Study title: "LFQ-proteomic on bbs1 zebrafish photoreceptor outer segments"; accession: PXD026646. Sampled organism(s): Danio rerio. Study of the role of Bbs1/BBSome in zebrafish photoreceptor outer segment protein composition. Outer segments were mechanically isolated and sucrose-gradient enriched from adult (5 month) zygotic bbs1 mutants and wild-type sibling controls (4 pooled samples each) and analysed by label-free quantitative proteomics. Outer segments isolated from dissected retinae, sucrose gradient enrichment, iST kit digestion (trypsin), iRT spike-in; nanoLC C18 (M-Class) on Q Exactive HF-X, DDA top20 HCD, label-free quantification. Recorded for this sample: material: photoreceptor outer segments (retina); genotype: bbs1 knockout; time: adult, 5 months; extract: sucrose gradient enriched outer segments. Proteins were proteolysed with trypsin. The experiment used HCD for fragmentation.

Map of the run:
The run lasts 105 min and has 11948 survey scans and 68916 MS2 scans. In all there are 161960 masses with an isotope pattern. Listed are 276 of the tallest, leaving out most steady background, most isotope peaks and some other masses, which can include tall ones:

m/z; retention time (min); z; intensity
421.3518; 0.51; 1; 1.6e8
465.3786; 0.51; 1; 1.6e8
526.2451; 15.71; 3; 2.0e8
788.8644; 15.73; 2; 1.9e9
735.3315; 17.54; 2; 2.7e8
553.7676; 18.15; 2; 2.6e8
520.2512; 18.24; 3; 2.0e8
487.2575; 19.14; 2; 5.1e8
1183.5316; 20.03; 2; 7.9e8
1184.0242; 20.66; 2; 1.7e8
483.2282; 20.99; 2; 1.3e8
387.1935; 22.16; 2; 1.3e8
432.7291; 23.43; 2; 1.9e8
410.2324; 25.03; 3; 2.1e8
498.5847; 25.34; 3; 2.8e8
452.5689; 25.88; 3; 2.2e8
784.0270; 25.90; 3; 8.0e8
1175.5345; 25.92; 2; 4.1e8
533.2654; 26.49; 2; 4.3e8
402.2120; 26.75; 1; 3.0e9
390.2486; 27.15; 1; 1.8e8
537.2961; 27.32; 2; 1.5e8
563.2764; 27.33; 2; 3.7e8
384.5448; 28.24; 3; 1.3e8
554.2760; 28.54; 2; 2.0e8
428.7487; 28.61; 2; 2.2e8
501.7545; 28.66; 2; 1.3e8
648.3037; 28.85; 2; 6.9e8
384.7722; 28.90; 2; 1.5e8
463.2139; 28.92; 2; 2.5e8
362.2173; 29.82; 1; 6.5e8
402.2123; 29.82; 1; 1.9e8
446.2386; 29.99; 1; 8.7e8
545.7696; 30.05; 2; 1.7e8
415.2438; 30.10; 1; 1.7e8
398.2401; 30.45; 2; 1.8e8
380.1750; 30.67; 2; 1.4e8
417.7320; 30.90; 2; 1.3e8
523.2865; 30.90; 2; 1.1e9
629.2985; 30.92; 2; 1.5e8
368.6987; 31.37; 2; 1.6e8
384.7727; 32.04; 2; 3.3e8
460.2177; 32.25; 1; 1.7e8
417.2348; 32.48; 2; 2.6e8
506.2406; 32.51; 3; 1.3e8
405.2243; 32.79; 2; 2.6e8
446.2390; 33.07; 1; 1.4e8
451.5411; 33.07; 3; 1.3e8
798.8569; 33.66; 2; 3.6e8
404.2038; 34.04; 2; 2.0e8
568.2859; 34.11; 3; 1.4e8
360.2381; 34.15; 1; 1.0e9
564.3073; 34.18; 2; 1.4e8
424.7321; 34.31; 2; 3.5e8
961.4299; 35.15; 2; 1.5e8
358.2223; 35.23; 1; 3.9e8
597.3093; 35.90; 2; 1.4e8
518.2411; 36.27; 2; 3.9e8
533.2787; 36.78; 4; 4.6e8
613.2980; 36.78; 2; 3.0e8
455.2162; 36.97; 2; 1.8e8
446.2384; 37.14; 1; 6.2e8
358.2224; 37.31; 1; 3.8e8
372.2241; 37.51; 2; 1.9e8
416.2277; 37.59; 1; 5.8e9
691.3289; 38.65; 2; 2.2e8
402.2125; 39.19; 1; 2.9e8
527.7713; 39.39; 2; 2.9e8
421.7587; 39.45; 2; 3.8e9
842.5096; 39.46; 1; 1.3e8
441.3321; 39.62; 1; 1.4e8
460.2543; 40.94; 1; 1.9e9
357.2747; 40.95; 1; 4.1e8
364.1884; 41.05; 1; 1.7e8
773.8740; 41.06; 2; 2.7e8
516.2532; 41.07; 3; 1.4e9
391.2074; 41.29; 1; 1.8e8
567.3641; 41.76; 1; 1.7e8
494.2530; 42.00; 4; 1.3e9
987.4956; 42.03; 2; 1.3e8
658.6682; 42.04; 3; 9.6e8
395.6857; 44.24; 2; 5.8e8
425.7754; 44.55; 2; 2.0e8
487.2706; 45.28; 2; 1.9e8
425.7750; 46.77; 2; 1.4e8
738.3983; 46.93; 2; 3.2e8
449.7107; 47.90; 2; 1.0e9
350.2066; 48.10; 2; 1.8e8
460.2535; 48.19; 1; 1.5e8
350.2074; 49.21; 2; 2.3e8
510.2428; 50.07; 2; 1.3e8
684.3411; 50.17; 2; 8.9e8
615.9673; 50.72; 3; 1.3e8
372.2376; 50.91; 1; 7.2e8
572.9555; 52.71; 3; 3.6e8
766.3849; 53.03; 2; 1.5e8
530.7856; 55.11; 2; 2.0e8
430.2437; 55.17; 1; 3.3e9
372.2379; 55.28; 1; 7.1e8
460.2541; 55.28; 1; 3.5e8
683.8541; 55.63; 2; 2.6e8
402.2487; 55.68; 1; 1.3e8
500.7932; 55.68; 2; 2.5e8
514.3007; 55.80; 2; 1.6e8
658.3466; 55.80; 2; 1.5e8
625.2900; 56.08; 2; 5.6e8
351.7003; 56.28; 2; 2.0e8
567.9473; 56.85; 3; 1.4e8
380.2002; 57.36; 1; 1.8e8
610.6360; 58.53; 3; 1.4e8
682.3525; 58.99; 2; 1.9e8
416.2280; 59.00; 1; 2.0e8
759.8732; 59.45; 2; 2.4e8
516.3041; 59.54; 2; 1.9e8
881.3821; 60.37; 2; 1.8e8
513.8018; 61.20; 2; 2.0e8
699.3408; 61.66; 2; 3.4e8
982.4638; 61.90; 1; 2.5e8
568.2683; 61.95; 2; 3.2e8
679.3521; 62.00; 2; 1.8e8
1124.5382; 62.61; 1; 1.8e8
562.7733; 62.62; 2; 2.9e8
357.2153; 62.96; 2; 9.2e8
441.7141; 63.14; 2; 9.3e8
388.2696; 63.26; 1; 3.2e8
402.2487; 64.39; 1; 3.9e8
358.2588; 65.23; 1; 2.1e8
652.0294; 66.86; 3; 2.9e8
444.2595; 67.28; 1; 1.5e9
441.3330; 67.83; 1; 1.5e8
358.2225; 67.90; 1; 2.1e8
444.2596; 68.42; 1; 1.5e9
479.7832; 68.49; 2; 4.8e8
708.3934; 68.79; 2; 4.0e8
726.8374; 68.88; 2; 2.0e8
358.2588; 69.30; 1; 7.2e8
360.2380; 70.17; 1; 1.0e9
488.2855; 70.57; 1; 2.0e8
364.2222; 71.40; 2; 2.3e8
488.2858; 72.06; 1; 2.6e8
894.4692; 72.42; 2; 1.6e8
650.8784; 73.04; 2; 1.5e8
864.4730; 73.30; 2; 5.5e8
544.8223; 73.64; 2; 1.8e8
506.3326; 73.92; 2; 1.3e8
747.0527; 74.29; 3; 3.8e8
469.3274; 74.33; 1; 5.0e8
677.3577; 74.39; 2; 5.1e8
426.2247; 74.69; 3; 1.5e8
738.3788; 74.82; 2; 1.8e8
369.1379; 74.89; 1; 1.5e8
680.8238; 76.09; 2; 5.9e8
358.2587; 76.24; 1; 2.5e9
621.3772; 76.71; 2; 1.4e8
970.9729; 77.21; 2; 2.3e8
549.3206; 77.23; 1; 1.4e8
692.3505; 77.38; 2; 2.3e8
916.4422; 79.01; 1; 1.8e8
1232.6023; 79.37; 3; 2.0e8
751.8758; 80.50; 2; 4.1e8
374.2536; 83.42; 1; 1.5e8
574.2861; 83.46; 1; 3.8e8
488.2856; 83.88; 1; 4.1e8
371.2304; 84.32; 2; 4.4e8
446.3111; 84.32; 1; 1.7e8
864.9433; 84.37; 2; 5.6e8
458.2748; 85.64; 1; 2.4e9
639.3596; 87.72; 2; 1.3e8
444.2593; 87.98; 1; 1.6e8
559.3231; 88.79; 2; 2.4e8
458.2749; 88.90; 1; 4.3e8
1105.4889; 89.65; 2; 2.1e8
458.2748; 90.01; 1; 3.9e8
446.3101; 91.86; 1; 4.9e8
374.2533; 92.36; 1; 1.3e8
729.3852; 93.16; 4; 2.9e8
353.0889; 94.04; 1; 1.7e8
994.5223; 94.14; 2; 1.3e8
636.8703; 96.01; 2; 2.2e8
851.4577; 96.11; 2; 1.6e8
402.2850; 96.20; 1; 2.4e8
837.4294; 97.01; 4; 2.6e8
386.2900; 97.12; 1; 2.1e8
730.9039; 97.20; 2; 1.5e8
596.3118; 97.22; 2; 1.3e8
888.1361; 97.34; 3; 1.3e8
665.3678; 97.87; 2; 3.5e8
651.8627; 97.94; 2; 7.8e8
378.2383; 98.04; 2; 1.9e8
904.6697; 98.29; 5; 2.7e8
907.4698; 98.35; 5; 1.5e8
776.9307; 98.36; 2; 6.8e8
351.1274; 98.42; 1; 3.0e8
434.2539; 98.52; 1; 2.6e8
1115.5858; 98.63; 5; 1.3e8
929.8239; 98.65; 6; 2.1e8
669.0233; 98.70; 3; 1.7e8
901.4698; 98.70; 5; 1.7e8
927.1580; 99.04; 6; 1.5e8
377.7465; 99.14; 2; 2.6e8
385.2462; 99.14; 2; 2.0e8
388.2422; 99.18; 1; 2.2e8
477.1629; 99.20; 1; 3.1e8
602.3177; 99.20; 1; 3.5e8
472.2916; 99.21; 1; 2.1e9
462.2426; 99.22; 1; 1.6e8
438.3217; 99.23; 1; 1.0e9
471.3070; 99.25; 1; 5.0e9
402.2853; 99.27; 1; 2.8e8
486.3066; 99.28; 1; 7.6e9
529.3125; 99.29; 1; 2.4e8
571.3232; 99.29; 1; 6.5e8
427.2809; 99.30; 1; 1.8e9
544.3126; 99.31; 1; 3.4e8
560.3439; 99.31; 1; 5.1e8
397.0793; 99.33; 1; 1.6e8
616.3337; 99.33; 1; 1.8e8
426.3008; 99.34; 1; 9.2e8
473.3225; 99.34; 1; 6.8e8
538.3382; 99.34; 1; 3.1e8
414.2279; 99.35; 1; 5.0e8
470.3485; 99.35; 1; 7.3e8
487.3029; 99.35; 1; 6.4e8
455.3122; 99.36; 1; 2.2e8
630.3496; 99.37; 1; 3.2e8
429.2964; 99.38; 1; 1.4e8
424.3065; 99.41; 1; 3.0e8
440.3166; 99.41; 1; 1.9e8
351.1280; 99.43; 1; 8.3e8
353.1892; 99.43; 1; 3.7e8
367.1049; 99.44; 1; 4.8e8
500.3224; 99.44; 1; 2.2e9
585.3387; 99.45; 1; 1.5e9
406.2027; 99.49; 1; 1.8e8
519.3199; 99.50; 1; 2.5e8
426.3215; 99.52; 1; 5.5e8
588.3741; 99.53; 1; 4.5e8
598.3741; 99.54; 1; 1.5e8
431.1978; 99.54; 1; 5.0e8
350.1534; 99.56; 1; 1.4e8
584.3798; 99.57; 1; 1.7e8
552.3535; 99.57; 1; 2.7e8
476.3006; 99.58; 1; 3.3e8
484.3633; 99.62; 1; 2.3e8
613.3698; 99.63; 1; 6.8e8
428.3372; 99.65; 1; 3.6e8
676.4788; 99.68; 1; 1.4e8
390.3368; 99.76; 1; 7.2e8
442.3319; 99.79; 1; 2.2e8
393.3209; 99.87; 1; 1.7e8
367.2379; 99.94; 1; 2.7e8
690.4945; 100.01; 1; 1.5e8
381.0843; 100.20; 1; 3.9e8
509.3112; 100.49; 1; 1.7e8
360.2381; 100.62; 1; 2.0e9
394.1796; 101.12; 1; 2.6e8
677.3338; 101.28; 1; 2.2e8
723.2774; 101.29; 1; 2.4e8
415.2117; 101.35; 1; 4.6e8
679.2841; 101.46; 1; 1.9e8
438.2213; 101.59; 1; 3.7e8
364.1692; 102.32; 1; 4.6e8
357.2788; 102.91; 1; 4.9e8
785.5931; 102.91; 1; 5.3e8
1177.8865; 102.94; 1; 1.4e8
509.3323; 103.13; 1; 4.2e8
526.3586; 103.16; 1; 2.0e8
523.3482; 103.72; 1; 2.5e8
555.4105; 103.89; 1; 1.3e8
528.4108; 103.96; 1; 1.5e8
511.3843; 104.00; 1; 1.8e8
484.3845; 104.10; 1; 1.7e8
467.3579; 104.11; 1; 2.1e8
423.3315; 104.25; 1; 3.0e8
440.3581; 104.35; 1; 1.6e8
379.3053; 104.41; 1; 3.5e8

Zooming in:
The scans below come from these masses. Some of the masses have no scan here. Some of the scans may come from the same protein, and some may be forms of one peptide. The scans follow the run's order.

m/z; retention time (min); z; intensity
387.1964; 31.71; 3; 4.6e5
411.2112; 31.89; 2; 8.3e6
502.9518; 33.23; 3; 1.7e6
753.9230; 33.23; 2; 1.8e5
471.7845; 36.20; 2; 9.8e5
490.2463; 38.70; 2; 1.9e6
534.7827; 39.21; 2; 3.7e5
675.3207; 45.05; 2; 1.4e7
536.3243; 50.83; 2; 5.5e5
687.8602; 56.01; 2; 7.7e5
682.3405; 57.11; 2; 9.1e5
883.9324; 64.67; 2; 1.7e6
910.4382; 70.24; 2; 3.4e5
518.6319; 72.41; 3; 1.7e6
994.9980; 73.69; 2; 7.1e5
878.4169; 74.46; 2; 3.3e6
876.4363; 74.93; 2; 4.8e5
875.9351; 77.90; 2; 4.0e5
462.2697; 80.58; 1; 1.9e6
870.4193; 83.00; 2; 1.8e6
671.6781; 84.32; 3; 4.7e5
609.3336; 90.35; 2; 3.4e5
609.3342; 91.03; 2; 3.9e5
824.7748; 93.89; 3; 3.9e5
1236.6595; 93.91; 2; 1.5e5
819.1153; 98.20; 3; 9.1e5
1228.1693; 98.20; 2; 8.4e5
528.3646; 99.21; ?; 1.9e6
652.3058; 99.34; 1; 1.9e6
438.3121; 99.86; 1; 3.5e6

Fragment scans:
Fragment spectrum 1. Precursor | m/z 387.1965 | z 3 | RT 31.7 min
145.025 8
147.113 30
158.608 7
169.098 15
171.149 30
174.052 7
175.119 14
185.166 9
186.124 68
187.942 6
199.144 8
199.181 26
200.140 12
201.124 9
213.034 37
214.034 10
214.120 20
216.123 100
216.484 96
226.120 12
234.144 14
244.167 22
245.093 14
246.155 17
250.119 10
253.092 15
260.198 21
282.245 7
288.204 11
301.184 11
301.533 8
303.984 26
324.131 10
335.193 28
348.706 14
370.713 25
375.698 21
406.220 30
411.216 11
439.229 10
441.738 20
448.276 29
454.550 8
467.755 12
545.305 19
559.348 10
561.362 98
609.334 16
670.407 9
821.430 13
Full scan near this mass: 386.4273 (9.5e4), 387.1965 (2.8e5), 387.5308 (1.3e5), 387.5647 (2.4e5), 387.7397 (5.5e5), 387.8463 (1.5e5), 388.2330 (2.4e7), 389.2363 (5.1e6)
What each peak is: 147.113 is y1, 260.198 is y2, 559.348 is y5, 348.706 is y6++, 406.220 is y7++, 441.738 is y8++, 250.119 is a2
Assignment: NYADHAVELK (90%)

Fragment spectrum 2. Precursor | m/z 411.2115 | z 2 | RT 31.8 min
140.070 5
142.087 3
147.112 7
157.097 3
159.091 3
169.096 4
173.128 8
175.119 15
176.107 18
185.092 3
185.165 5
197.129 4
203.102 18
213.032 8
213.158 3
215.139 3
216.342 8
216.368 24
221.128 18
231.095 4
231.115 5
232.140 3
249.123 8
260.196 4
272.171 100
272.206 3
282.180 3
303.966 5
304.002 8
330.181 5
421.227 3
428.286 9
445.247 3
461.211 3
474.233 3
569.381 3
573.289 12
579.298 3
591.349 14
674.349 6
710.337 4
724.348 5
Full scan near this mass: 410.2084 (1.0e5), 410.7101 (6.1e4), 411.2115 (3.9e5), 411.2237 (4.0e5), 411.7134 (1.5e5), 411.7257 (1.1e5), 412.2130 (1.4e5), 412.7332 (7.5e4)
What each peak is: 175.119 is y1, 272.171 is y2, 474.233 is y4, 573.289 is y5, 674.349 is y6, 249.123 is b2, 231.115 is b2-H2O, 330.181 is b3-H2O, 221.128 is a2
Assignment: FTVSDPR (98%)

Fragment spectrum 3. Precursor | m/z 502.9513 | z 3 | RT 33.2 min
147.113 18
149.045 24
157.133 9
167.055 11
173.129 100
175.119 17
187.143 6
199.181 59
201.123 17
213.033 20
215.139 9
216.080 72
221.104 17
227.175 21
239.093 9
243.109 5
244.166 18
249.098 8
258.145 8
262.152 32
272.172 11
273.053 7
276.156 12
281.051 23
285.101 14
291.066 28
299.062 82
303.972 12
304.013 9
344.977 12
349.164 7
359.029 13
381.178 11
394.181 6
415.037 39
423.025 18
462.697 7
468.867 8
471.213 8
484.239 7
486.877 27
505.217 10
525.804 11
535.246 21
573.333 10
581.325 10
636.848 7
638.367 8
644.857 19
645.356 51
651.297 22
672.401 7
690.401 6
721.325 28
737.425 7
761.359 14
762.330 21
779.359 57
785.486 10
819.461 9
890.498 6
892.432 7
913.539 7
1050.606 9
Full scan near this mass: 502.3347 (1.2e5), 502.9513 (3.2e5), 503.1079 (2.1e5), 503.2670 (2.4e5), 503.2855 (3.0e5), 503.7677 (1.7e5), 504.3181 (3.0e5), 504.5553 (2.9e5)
What each peak is: 147.113 is y1, 573.333 is y5, 672.401 is y6, 785.486 is y7, 913.539 is y8, 1050.606 is y9, 525.804 is y9++, 201.123 is b2, 581.325 is y10-NH3++, 645.356 is y11-NH3++, 173.129 is a2, 394.181 is internal QQH
Assignment: TVQQHQLVNQALK (99%)

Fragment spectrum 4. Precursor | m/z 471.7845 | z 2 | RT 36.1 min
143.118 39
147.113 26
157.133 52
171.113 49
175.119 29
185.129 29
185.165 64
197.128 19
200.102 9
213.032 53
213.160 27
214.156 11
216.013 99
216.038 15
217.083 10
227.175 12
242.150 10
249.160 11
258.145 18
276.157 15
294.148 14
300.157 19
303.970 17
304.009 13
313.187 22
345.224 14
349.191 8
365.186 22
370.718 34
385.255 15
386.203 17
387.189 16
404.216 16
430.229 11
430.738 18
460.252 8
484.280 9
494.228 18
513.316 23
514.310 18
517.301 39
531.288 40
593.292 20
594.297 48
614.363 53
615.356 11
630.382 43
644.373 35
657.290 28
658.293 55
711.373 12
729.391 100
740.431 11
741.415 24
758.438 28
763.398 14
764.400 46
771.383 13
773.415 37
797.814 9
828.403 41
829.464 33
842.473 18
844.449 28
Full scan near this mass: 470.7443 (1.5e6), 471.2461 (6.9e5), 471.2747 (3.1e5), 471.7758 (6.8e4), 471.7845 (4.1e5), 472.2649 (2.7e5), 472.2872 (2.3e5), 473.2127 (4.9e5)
What each peak is: 147.113 is y1, 276.157 is y2, 404.216 is y3, 517.301 is y4, 630.382 is y5, 758.438 is y6, 829.464 is y7, 185.129 is b2, 313.187 is b3, 258.145 is y2-H2O, 386.203 is y3-H2O, 387.189 is y3-NH3, 740.431 is y6-H2O, 741.415 is y6-NH3, 370.718 is y6-H2O++, 157.133 is a2, 484.280 is internal IIQE
Assignment: LAQIIQEK (95%)
Probable co-eluting peptide: VLDTGAPIR, charge 2, m/z 471.27; its peaks: 175.119 is y1, 213.160 is b2, 385.255 is y3, 513.316 is y5, 614.363 is y6, 729.391 is y7, 842.473 is y8

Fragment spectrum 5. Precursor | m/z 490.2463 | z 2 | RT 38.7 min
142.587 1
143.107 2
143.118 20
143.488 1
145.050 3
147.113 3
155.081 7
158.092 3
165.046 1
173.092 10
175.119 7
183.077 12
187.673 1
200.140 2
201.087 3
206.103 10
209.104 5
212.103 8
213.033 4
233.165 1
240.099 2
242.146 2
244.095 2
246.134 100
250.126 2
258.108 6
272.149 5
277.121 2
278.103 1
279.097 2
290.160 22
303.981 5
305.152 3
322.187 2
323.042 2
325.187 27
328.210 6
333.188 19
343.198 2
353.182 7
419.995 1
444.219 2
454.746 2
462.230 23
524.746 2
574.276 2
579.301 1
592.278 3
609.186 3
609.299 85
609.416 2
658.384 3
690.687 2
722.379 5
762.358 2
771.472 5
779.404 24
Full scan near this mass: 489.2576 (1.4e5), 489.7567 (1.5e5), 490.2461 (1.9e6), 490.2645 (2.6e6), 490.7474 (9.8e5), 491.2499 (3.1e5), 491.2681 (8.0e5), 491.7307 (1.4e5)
What each peak is: 175.119 is y1, 333.188 is y3, 462.230 is y4, 609.299 is y5, 305.152 is y5++, 722.379 is y6, 779.404 is y7, 201.087 is b2, 258.108 is b3, 158.092 is y1-NH3, 444.219 is y4-H2O, 592.278 is y5-NH3, 183.077 is b2-H2O, 240.099 is b3-H2O, 353.182 is b4-H2O, 173.092 is a2, 277.121 is internal FE
Assignment: EAGIFESAR (99%)

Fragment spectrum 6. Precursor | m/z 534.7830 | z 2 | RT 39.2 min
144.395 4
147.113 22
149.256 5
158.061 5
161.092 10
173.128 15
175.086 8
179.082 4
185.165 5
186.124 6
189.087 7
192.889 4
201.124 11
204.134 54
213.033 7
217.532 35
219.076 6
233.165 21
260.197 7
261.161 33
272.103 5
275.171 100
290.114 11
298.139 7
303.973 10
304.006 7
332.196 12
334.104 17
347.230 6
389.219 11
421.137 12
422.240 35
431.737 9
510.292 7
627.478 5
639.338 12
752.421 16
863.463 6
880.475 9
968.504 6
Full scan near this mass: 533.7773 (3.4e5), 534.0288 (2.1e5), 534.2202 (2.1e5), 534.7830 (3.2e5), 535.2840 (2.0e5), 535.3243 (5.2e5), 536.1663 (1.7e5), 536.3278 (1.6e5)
What each peak is: 147.113 is y1, 260.197 is y2, 347.230 is y3, 510.292 is y4, 639.338 is y5, 752.421 is y6, 880.475 is y7, 189.087 is b2, 863.463 is y7-NH3, 431.737 is y7-H2O++, 161.092 is a2
Assignment: TSQIEYSLK (99%)

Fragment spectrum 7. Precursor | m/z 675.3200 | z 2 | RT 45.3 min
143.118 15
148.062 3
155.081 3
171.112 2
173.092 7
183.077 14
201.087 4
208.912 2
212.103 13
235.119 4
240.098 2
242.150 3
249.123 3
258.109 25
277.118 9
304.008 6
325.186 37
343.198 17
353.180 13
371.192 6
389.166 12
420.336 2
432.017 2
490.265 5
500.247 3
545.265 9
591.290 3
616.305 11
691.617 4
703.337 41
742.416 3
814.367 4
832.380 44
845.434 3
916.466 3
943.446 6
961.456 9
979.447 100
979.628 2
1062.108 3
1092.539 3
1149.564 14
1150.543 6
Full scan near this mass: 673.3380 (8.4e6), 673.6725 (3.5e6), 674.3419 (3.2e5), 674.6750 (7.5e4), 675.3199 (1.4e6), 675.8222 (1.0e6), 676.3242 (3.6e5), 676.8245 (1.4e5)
Relative to scan 5, this peptide measures about 370.15 Da heavier. The peaks in common include scan 5's b2 and b3. Moved by the same mass: scan 5's y1 to 545.265 (y5 here), y3 to 703.337 (y7 here), y4 to 832.380 (y8 here), y5 to 979.447 (y9 here), y6 to 1092.539 (y10 here).
What each peak is: 148.062 is y1, 389.166 is y4, 545.265 is y5, 616.305 is y6, 703.337 is y7, 832.380 is y8, 979.447 is y9, 1092.539 is y10, 1149.564 is y11, 201.087 is b2, 258.109 is b3, 371.192 is b4, 814.367 is y8-H2O, 183.077 is b2-H2O, 240.098 is b3-H2O, 353.180 is b4-H2O, 500.247 is b5-H2O, 173.092 is a2, 343.198 is a4, 143.118 is internal GI-CO, 171.112 is internal GI, 242.150 is internal AGI, 249.123 is internal FE-CO, 277.118 is internal FE
Assignment: EAGIFESARPSGE (99%)

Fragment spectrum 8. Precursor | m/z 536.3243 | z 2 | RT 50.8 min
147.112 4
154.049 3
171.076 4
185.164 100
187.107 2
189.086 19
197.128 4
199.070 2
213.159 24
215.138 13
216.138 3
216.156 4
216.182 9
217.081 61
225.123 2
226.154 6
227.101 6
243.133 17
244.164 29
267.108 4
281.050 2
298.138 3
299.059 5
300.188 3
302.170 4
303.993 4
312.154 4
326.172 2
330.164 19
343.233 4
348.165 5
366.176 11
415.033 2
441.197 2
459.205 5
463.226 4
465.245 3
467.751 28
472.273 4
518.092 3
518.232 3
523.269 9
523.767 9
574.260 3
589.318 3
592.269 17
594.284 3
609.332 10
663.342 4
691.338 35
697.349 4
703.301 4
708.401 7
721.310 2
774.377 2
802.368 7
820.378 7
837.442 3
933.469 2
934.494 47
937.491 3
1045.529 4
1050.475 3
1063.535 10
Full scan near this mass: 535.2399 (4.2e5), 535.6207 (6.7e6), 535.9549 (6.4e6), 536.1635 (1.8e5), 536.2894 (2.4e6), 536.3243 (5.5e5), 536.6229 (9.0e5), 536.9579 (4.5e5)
What each peak is: 147.112 is y1, 244.164 is y2, 343.233 is b3, 472.273 is b4, 226.154 is y2-H2O
Assignment: LKTEKEVPK (85%); alternatively something else (15%)

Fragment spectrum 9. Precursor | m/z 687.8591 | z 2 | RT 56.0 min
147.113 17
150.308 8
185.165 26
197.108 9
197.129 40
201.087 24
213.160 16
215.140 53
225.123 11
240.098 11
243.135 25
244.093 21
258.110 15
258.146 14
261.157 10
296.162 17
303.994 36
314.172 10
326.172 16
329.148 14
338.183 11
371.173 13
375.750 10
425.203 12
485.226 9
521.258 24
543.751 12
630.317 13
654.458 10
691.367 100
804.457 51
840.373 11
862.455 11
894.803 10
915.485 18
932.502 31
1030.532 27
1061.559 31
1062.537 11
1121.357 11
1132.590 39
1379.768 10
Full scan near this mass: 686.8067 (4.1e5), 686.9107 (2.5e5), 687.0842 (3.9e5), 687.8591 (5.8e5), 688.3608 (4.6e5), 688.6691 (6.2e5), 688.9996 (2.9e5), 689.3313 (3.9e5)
What each peak is: 147.113 is y1, 521.258 is y5, 691.367 is y7, 804.457 is y8, 932.502 is y9, 1061.559 is y10, 1132.590 is y11, 243.135 is b2, 314.172 is b3, 258.146 is y2-H2O, 915.485 is y9-NH3, 225.123 is b2-H2O, 296.162 is b3-H2O, 425.203 is b4-H2O, 215.140 is a2, 201.087 is internal AE, 240.098 is internal EQ-H2O, 258.110 is internal EQ, 329.148 is internal AEQ
Assignment: ELAEQLGLSTGEK (99%)

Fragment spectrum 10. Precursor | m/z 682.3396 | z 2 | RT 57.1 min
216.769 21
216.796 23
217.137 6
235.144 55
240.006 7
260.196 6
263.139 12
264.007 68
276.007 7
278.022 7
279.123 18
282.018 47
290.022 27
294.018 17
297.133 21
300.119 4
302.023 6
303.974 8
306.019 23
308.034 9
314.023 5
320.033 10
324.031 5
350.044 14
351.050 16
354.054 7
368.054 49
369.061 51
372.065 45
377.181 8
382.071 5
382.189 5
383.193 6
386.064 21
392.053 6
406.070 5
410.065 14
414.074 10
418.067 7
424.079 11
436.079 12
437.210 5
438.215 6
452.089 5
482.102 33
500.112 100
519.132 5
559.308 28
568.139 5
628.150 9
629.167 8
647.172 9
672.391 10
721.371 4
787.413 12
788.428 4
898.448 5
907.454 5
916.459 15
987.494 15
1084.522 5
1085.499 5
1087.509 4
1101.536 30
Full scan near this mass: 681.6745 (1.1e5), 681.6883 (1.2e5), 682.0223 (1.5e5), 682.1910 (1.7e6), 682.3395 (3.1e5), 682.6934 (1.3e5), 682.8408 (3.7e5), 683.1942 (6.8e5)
What each peak is: 260.196 is y2, 559.308 is y5, 672.391 is y6, 787.413 is y7, 916.459 is y8, 987.494 is y9, 1101.536 is y10, 263.139 is b2, 377.181 is b3, 898.448 is y8-H2O, 1084.522 is y10-NH3, 235.144 is a2
Assignment: YVNAEDLPSDLK (99%)

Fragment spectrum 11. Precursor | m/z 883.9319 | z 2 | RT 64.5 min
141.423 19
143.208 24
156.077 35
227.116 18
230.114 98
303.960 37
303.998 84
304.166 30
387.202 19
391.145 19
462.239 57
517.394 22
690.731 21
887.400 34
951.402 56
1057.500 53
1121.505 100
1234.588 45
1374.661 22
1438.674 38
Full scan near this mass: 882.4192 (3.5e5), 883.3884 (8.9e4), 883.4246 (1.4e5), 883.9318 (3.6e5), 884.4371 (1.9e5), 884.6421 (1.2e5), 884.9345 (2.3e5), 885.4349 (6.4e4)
What each peak is: 462.239 is y4, 951.402 is y9, 1121.505 is y11, 1234.588 is y12, 1438.674 is y14, 230.114 is b2, 887.400 is y9-CH4SO, 304.166 is internal VGF
Assignment: TQVGFIGLGNM(ox)GNPM(ox)AK (90%)

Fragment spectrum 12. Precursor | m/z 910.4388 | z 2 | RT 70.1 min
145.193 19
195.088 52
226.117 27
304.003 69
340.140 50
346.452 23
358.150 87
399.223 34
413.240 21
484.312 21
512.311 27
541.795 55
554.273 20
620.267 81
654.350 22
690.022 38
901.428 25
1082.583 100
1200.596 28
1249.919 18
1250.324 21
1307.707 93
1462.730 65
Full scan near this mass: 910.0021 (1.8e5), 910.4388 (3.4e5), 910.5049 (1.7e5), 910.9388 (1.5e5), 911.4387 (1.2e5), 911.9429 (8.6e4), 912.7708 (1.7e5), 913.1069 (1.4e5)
What each peak is: 620.267 is y5, 1462.730 is y13, 195.088 is b2, 358.150 is b3, 554.273 is b5, 1200.596 is b11, 340.140 is b3-H2O, 901.428 is precursor-H2O++
Assignment: HGYPVIATDVFPESC(cam)K (90%)

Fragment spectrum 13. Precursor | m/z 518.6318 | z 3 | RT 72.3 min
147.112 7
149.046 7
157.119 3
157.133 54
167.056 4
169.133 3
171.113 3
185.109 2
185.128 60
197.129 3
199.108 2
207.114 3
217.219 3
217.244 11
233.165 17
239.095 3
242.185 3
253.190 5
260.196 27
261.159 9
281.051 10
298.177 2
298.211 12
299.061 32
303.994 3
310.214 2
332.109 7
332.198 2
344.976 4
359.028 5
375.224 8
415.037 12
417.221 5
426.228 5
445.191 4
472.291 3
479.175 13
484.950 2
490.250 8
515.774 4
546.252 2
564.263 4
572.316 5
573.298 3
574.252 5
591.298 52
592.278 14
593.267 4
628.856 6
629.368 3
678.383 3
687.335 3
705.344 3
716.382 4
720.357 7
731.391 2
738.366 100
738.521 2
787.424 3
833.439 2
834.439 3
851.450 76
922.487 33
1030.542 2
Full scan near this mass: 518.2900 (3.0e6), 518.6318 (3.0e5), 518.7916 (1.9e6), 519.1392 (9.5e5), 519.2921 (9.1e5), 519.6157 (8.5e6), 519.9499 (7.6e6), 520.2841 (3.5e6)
What each peak is: 716.382 is y5, 787.424 is y6, 1030.542 is y9, 515.774 is y9++, 572.316 is y10++, 628.856 is y11++, 678.383 is y12++, 484.950 is y13+++, 199.108 is b2, 298.177 is b3, 171.113 is a2
Assignment: TPVLLGSVAHQIYR (90%)
Probable co-eluting peptide: LAIFTDDIK, charge 2, m/z 518.29; its peaks: 147.112 is y1, 185.128 is b2, 260.196 is y2, 298.211 is b3, 375.224 is y3, 490.250 is y4, 591.298 is y5, 738.366 is y6, 851.450 is y7, 922.487 is y8

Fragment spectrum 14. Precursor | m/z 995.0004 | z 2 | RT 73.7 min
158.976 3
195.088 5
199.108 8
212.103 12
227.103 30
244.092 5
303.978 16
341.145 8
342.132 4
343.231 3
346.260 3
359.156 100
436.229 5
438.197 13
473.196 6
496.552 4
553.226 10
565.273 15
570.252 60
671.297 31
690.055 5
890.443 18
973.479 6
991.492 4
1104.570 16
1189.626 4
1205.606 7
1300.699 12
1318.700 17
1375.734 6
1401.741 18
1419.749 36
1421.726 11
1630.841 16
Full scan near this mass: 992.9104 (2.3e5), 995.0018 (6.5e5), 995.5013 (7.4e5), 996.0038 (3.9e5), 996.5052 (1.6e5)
What each peak is: 359.156 is y3, 473.196 is y4, 570.252 is y5, 671.297 is y6, 195.088 is b2, 436.229 is b4, 565.273 is b5, 890.443 is b8, 991.492 is b9, 1104.570 is b10, 1205.606 is b11, 1318.700 is b12, 1419.749 is b13, 1630.841 is b15, 244.092 is y2-H2O, 341.145 is y3-H2O, 342.132 is y3-NH3, 553.226 is y5-NH3, 973.479 is b9-H2O, 1300.699 is b12-H2O, 1401.741 is b13-H2O, 199.108 is internal TP, 212.103 is internal PN, 227.103 is internal EP, 438.197 is internal PNPE
Assignment: GHLQEPEVTLTLTPNPEN (99%)

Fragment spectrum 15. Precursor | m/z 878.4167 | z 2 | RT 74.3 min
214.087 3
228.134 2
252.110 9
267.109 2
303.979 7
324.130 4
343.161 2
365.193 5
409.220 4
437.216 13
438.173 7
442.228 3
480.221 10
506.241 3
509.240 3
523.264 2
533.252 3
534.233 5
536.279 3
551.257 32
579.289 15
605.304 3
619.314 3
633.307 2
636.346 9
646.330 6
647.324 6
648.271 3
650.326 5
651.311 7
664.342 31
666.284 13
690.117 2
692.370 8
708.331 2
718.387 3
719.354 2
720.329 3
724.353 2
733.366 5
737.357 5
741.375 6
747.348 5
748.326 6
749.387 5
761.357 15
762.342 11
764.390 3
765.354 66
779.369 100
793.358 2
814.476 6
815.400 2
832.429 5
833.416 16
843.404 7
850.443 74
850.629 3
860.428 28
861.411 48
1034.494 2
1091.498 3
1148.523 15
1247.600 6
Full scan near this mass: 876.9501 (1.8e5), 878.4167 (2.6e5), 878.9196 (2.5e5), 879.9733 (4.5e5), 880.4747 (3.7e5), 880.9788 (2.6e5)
What each peak is: 1034.494 is y9, 1091.498 is y10, 1148.523 is y11, 1247.600 is y12, 509.240 is b4, 762.342 is y14-H2O++, 647.324 is b6-H2O
Assignment: LTFM(ox)VGGPEEEFNAAK (90%)

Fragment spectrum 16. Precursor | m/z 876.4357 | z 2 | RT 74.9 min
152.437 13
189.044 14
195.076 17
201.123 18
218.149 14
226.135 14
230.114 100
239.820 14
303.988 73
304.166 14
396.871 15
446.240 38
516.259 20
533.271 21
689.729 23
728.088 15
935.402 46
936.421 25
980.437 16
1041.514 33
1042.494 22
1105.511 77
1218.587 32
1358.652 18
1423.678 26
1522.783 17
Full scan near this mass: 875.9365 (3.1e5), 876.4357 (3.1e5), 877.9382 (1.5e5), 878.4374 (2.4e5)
What each peak is: 218.149 is y2, 446.240 is y4, 935.402 is y9, 1105.511 is y11, 1218.587 is y12, 230.114 is b2, 533.271 is b5, 201.123 is y2-NH3, 1041.514 is y11-CH4SO, 304.166 is internal VGF
Assignment: TQVGFIGLGNM(ox)GNPMAK via the M+1 peak (90%)

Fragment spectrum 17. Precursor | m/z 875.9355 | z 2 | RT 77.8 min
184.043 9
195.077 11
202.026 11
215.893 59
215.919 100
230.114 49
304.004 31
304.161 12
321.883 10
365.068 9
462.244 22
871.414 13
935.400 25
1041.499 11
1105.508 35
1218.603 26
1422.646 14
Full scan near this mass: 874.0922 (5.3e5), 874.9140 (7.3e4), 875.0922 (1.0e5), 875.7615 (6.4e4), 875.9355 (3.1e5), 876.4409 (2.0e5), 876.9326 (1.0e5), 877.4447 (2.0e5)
Compared with scan 11, this peptide measures about 15.99 Da lighter. The peaks in common include scan 11's b2 and y4. Shifted by that mass: scan 11's y9 to 935.400, y11 to 1105.508, y12 to 1218.603.
What each peak is: 462.244 is y4, 935.400 is y9, 1105.508 is y11, 1218.603 is y12, 230.114 is b2, 871.414 is y9-CH4SO
Assignment: TQVGFIGLGNMGNPM(ox)AK (85%); alternatively something else (15%)

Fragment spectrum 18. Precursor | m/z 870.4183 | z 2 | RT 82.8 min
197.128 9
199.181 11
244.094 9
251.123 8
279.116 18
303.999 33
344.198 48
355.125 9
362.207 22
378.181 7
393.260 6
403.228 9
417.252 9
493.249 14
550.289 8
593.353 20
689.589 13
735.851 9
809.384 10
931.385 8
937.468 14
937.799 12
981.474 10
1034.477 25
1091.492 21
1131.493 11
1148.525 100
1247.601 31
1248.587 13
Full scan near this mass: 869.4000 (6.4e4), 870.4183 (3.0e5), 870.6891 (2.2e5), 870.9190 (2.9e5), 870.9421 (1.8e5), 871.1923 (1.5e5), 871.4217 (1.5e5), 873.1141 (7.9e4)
Compared with scan 15, the neutral mass is about 16.00 Da lighter. Recurring here: that scan's y9, y10, y11 and y12. Shifted by that mass: that scan's b4 to 493.249.
What each peak is: 403.228 is y4, 550.289 is y5, 1034.477 is y9, 1091.492 is y10, 1148.525 is y11, 1247.601 is y12, 362.207 is b3, 493.249 is b4, 1131.493 is y11-NH3, 197.128 is b2-H2O, 344.198 is b3-H2O, 251.123 is internal FM-CO, 279.116 is internal FM
Assignment: LTFMVGGPEEEFNAAK (90%)

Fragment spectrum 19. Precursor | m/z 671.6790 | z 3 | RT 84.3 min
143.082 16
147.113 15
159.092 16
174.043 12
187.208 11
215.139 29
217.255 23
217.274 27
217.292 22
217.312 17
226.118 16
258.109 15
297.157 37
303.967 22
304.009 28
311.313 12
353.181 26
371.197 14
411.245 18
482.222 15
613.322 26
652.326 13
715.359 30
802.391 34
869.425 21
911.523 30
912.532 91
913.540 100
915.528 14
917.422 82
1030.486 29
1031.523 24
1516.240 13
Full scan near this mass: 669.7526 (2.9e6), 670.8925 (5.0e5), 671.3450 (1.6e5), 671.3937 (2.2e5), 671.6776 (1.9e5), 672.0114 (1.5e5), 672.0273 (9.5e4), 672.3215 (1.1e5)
What each peak is: 147.113 is y1, 715.359 is y7, 802.391 is y8, 917.422 is y9, 1030.486 is y10, 371.197 is b3, 613.322 is b5, 869.425 is b8, 353.181 is b3-H2O, 482.222 is b4-H2O, 652.326 is b6-H2O, 215.139 is a2
Assignment: ELQELGAQILDSPADVADK via the M+1 peak (90%)

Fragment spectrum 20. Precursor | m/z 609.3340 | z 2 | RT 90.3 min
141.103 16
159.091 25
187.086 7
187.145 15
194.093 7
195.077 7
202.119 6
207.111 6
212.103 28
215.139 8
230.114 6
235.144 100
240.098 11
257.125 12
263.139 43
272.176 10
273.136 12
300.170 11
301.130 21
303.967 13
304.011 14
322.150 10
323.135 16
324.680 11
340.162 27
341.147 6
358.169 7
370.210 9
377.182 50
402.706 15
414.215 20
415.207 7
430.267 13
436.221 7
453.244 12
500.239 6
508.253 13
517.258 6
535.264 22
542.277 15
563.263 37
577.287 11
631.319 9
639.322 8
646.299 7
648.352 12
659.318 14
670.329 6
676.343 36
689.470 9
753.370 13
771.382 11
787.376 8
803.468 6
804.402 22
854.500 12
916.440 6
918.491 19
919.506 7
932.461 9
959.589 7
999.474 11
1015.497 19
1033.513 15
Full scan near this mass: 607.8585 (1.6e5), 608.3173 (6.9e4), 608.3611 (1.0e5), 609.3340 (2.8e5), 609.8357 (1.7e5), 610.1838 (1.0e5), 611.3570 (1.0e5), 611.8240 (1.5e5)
What each peak is: 430.267 is y4, 803.468 is y7, 918.491 is y8, 300.170 is b2, 854.500 is y8-CH4SO, 272.176 is a2, 159.091 is immonium W
Assignment: LWDLLM(ox)PSVK (90%)

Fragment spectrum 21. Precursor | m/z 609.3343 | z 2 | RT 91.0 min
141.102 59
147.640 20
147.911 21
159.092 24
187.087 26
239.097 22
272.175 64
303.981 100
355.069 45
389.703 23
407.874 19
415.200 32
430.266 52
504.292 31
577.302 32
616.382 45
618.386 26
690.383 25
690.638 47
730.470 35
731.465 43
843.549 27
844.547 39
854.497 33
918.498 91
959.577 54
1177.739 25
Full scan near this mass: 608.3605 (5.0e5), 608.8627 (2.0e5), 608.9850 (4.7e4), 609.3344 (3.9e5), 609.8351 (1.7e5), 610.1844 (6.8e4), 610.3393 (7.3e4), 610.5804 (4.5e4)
What each peak is: 430.266 is y4, 577.302 is y5, 690.383 is y6, 918.498 is y8, 415.200 is b3, 854.497 is y8-CH4SO, 272.175 is a2, 159.092 is immonium W
Assignment: LWDLLM(ox)PSVK (99%)

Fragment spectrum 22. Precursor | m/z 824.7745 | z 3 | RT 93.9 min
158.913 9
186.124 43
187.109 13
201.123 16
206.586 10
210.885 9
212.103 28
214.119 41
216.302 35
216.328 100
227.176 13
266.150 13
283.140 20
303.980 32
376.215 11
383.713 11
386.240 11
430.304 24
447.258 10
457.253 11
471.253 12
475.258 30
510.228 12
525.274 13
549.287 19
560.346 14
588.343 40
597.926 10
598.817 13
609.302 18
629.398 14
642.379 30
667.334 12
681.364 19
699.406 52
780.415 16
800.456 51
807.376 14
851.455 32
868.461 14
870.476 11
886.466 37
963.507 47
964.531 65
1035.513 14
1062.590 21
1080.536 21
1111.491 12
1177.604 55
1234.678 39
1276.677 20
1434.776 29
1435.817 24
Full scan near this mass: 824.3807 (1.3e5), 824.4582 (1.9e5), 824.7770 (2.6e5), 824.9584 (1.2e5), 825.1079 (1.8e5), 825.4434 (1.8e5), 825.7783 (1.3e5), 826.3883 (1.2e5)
What each peak is: 430.304 is y4, 642.379 is y6, 699.406 is y7, 800.456 is y8, 963.507 is y9, 1062.590 is y10, 1177.604 is y11, 1276.677 is y12, 227.176 is b2, 475.258 is b4, 588.343 is b5, 886.466 is b8, 457.253 is b4-H2O, 868.461 is b8-H2O, 1080.536 is b10-NH3, 560.346 is a5, 510.228 is internal PSNPN, 609.302 is internal PSNPNV
Assignment: IITM(ox)LPSNPNVVDVYTGPN(deam)GILK (95%)

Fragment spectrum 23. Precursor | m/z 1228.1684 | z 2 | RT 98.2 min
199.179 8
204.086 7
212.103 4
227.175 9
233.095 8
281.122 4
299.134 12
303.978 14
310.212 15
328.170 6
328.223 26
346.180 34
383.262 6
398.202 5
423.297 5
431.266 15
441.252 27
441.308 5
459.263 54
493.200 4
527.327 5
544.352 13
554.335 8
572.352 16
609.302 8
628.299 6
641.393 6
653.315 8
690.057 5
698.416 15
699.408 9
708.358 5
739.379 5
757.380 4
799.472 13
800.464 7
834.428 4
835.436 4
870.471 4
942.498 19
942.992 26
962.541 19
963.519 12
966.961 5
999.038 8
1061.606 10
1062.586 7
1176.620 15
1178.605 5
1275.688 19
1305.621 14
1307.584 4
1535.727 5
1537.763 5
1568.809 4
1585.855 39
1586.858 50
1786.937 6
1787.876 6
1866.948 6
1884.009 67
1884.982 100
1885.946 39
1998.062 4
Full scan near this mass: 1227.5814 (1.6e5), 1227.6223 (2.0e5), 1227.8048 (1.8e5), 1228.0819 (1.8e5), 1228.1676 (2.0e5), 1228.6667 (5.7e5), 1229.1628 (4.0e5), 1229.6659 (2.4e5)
What each peak is: 544.352 is y5, 641.393 is y6, 698.416 is y7, 799.472 is y8, 962.541 is y9, 1061.606 is y10, 1176.620 is y11, 1275.688 is y12, 1585.855 is y15, 1786.937 is y17, 1884.009 is y18, 942.498 is y18++, 999.038 is y19++, 227.175 is b2, 328.223 is b3, 459.263 is b4, 572.352 is b5, 870.471 is b8, 527.327 is y5-NH3, 1568.809 is y15-NH3, 1866.948 is y18-NH3, 310.212 is b3-H2O, 441.252 is b4-H2O, 554.335 is b5-H2O, 199.179 is a2, 431.266 is a4, 212.103 is internal NP, 233.095 is internal TM, 281.122 is internal PSN-H2O, 299.134 is internal PSN, 328.170 is internal ITM-H2O, 346.180 is internal ITM, 609.302 is internal PSNPNV, 942.992 is y18++ 13C, 1586.858 is y15 13C
Assignment: IITMLPSNPNVVDVYTGPNGILK (99%)

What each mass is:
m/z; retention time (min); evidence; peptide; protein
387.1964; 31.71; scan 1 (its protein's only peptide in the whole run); NYADHAVELK; fahd1 (rests on one peptide)
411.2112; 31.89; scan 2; FTVSDPR; cox6c
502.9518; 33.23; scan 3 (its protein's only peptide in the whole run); TVQQHQLVNQALK; bola3 (rests on one peptide)
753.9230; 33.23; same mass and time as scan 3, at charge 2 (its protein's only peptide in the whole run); TVQQHQLVNQALK; bola3 (rests on one peptide)
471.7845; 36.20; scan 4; LAQIIQEK; elmod2
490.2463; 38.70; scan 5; EAGIFESAR; cox6c
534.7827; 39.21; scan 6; TSQIEYSLK; elmod2
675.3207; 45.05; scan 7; EAGIFESARPSGE; cox6c
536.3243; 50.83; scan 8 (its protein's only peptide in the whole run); LKTEKEVPK; Complement C1q-like protein 3 (A0A8M3B7U7) (rests on one peptide)
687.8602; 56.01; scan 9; ELAEQLGLSTGEK; eif3g
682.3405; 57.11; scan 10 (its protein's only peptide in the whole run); YVNAEDLPSDLK; ndufs8b (rests on one peptide)
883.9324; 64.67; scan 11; TQVGFIGLGNM(ox)GNPM(ox)AK; hibadhb
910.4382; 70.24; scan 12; HGYPVIATDVFPESC(cam)K; hibadhb
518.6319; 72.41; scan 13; TPVLLGSVAHQIYR; hibadhb
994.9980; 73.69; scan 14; GHLQEPEVTLTLTPNPEN; elmod2
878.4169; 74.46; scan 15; LTFM(ox)VGGPEEEFNAAK; hibadhb
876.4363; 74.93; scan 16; TQVGFIGLGNM(ox)GNPMAK via the M+1 peak; hibadhb
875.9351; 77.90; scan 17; TQVGFIGLGNMGNPM(ox)AK; hibadhb
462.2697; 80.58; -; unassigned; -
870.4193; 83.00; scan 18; LTFMVGGPEEEFNAAK; hibadhb
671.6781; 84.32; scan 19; ELQELGAQILDSPADVADK via the M+1 peak; hibadhb
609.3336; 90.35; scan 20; LWDLLM(ox)PSVK; elmod2
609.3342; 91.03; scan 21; LWDLLM(ox)PSVK; elmod2
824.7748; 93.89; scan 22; IITM(ox)LPSNPNVVDVYTGPN(deam)GILK; hibadhb
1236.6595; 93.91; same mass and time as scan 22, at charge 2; IITM(ox)LPSNPNVVDVYTGPN(deam)GILK; hibadhb
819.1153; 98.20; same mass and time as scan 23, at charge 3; IITMLPSNPNVVDVYTGPNGILK; hibadhb
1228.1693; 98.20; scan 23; IITMLPSNPNVVDVYTGPNGILK; hibadhb
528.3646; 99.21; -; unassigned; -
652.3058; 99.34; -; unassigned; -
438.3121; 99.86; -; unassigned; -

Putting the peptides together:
- Scans 2, 5 and 7: 3 peptides of Cytochrome c oxidase subunit 6C (cox6c, Q6ZM23). These scans cover residues 36-42 and 64-76 of its 76 residues.
- Scans 4, 6, 14, 20 and 21: 4 peptides of ELMO domain-containing protein 2 isoform X1 (elmod2, A0A8M3AT43). These scans cover residues 75-83, 105-112, 165-174 and 311-328 of its 328 residues.
- Scans 11, 12, 13, 15, 16, 17, 18, 19, 22 and 23: 6 peptides of 3-hydroxyisobutyrate dehydrogenase (hibadhb, Q7SXJ4). These scans cover residues 33-49, 54-88, 92-114, 164-179 and 291-304 of its 329 residues.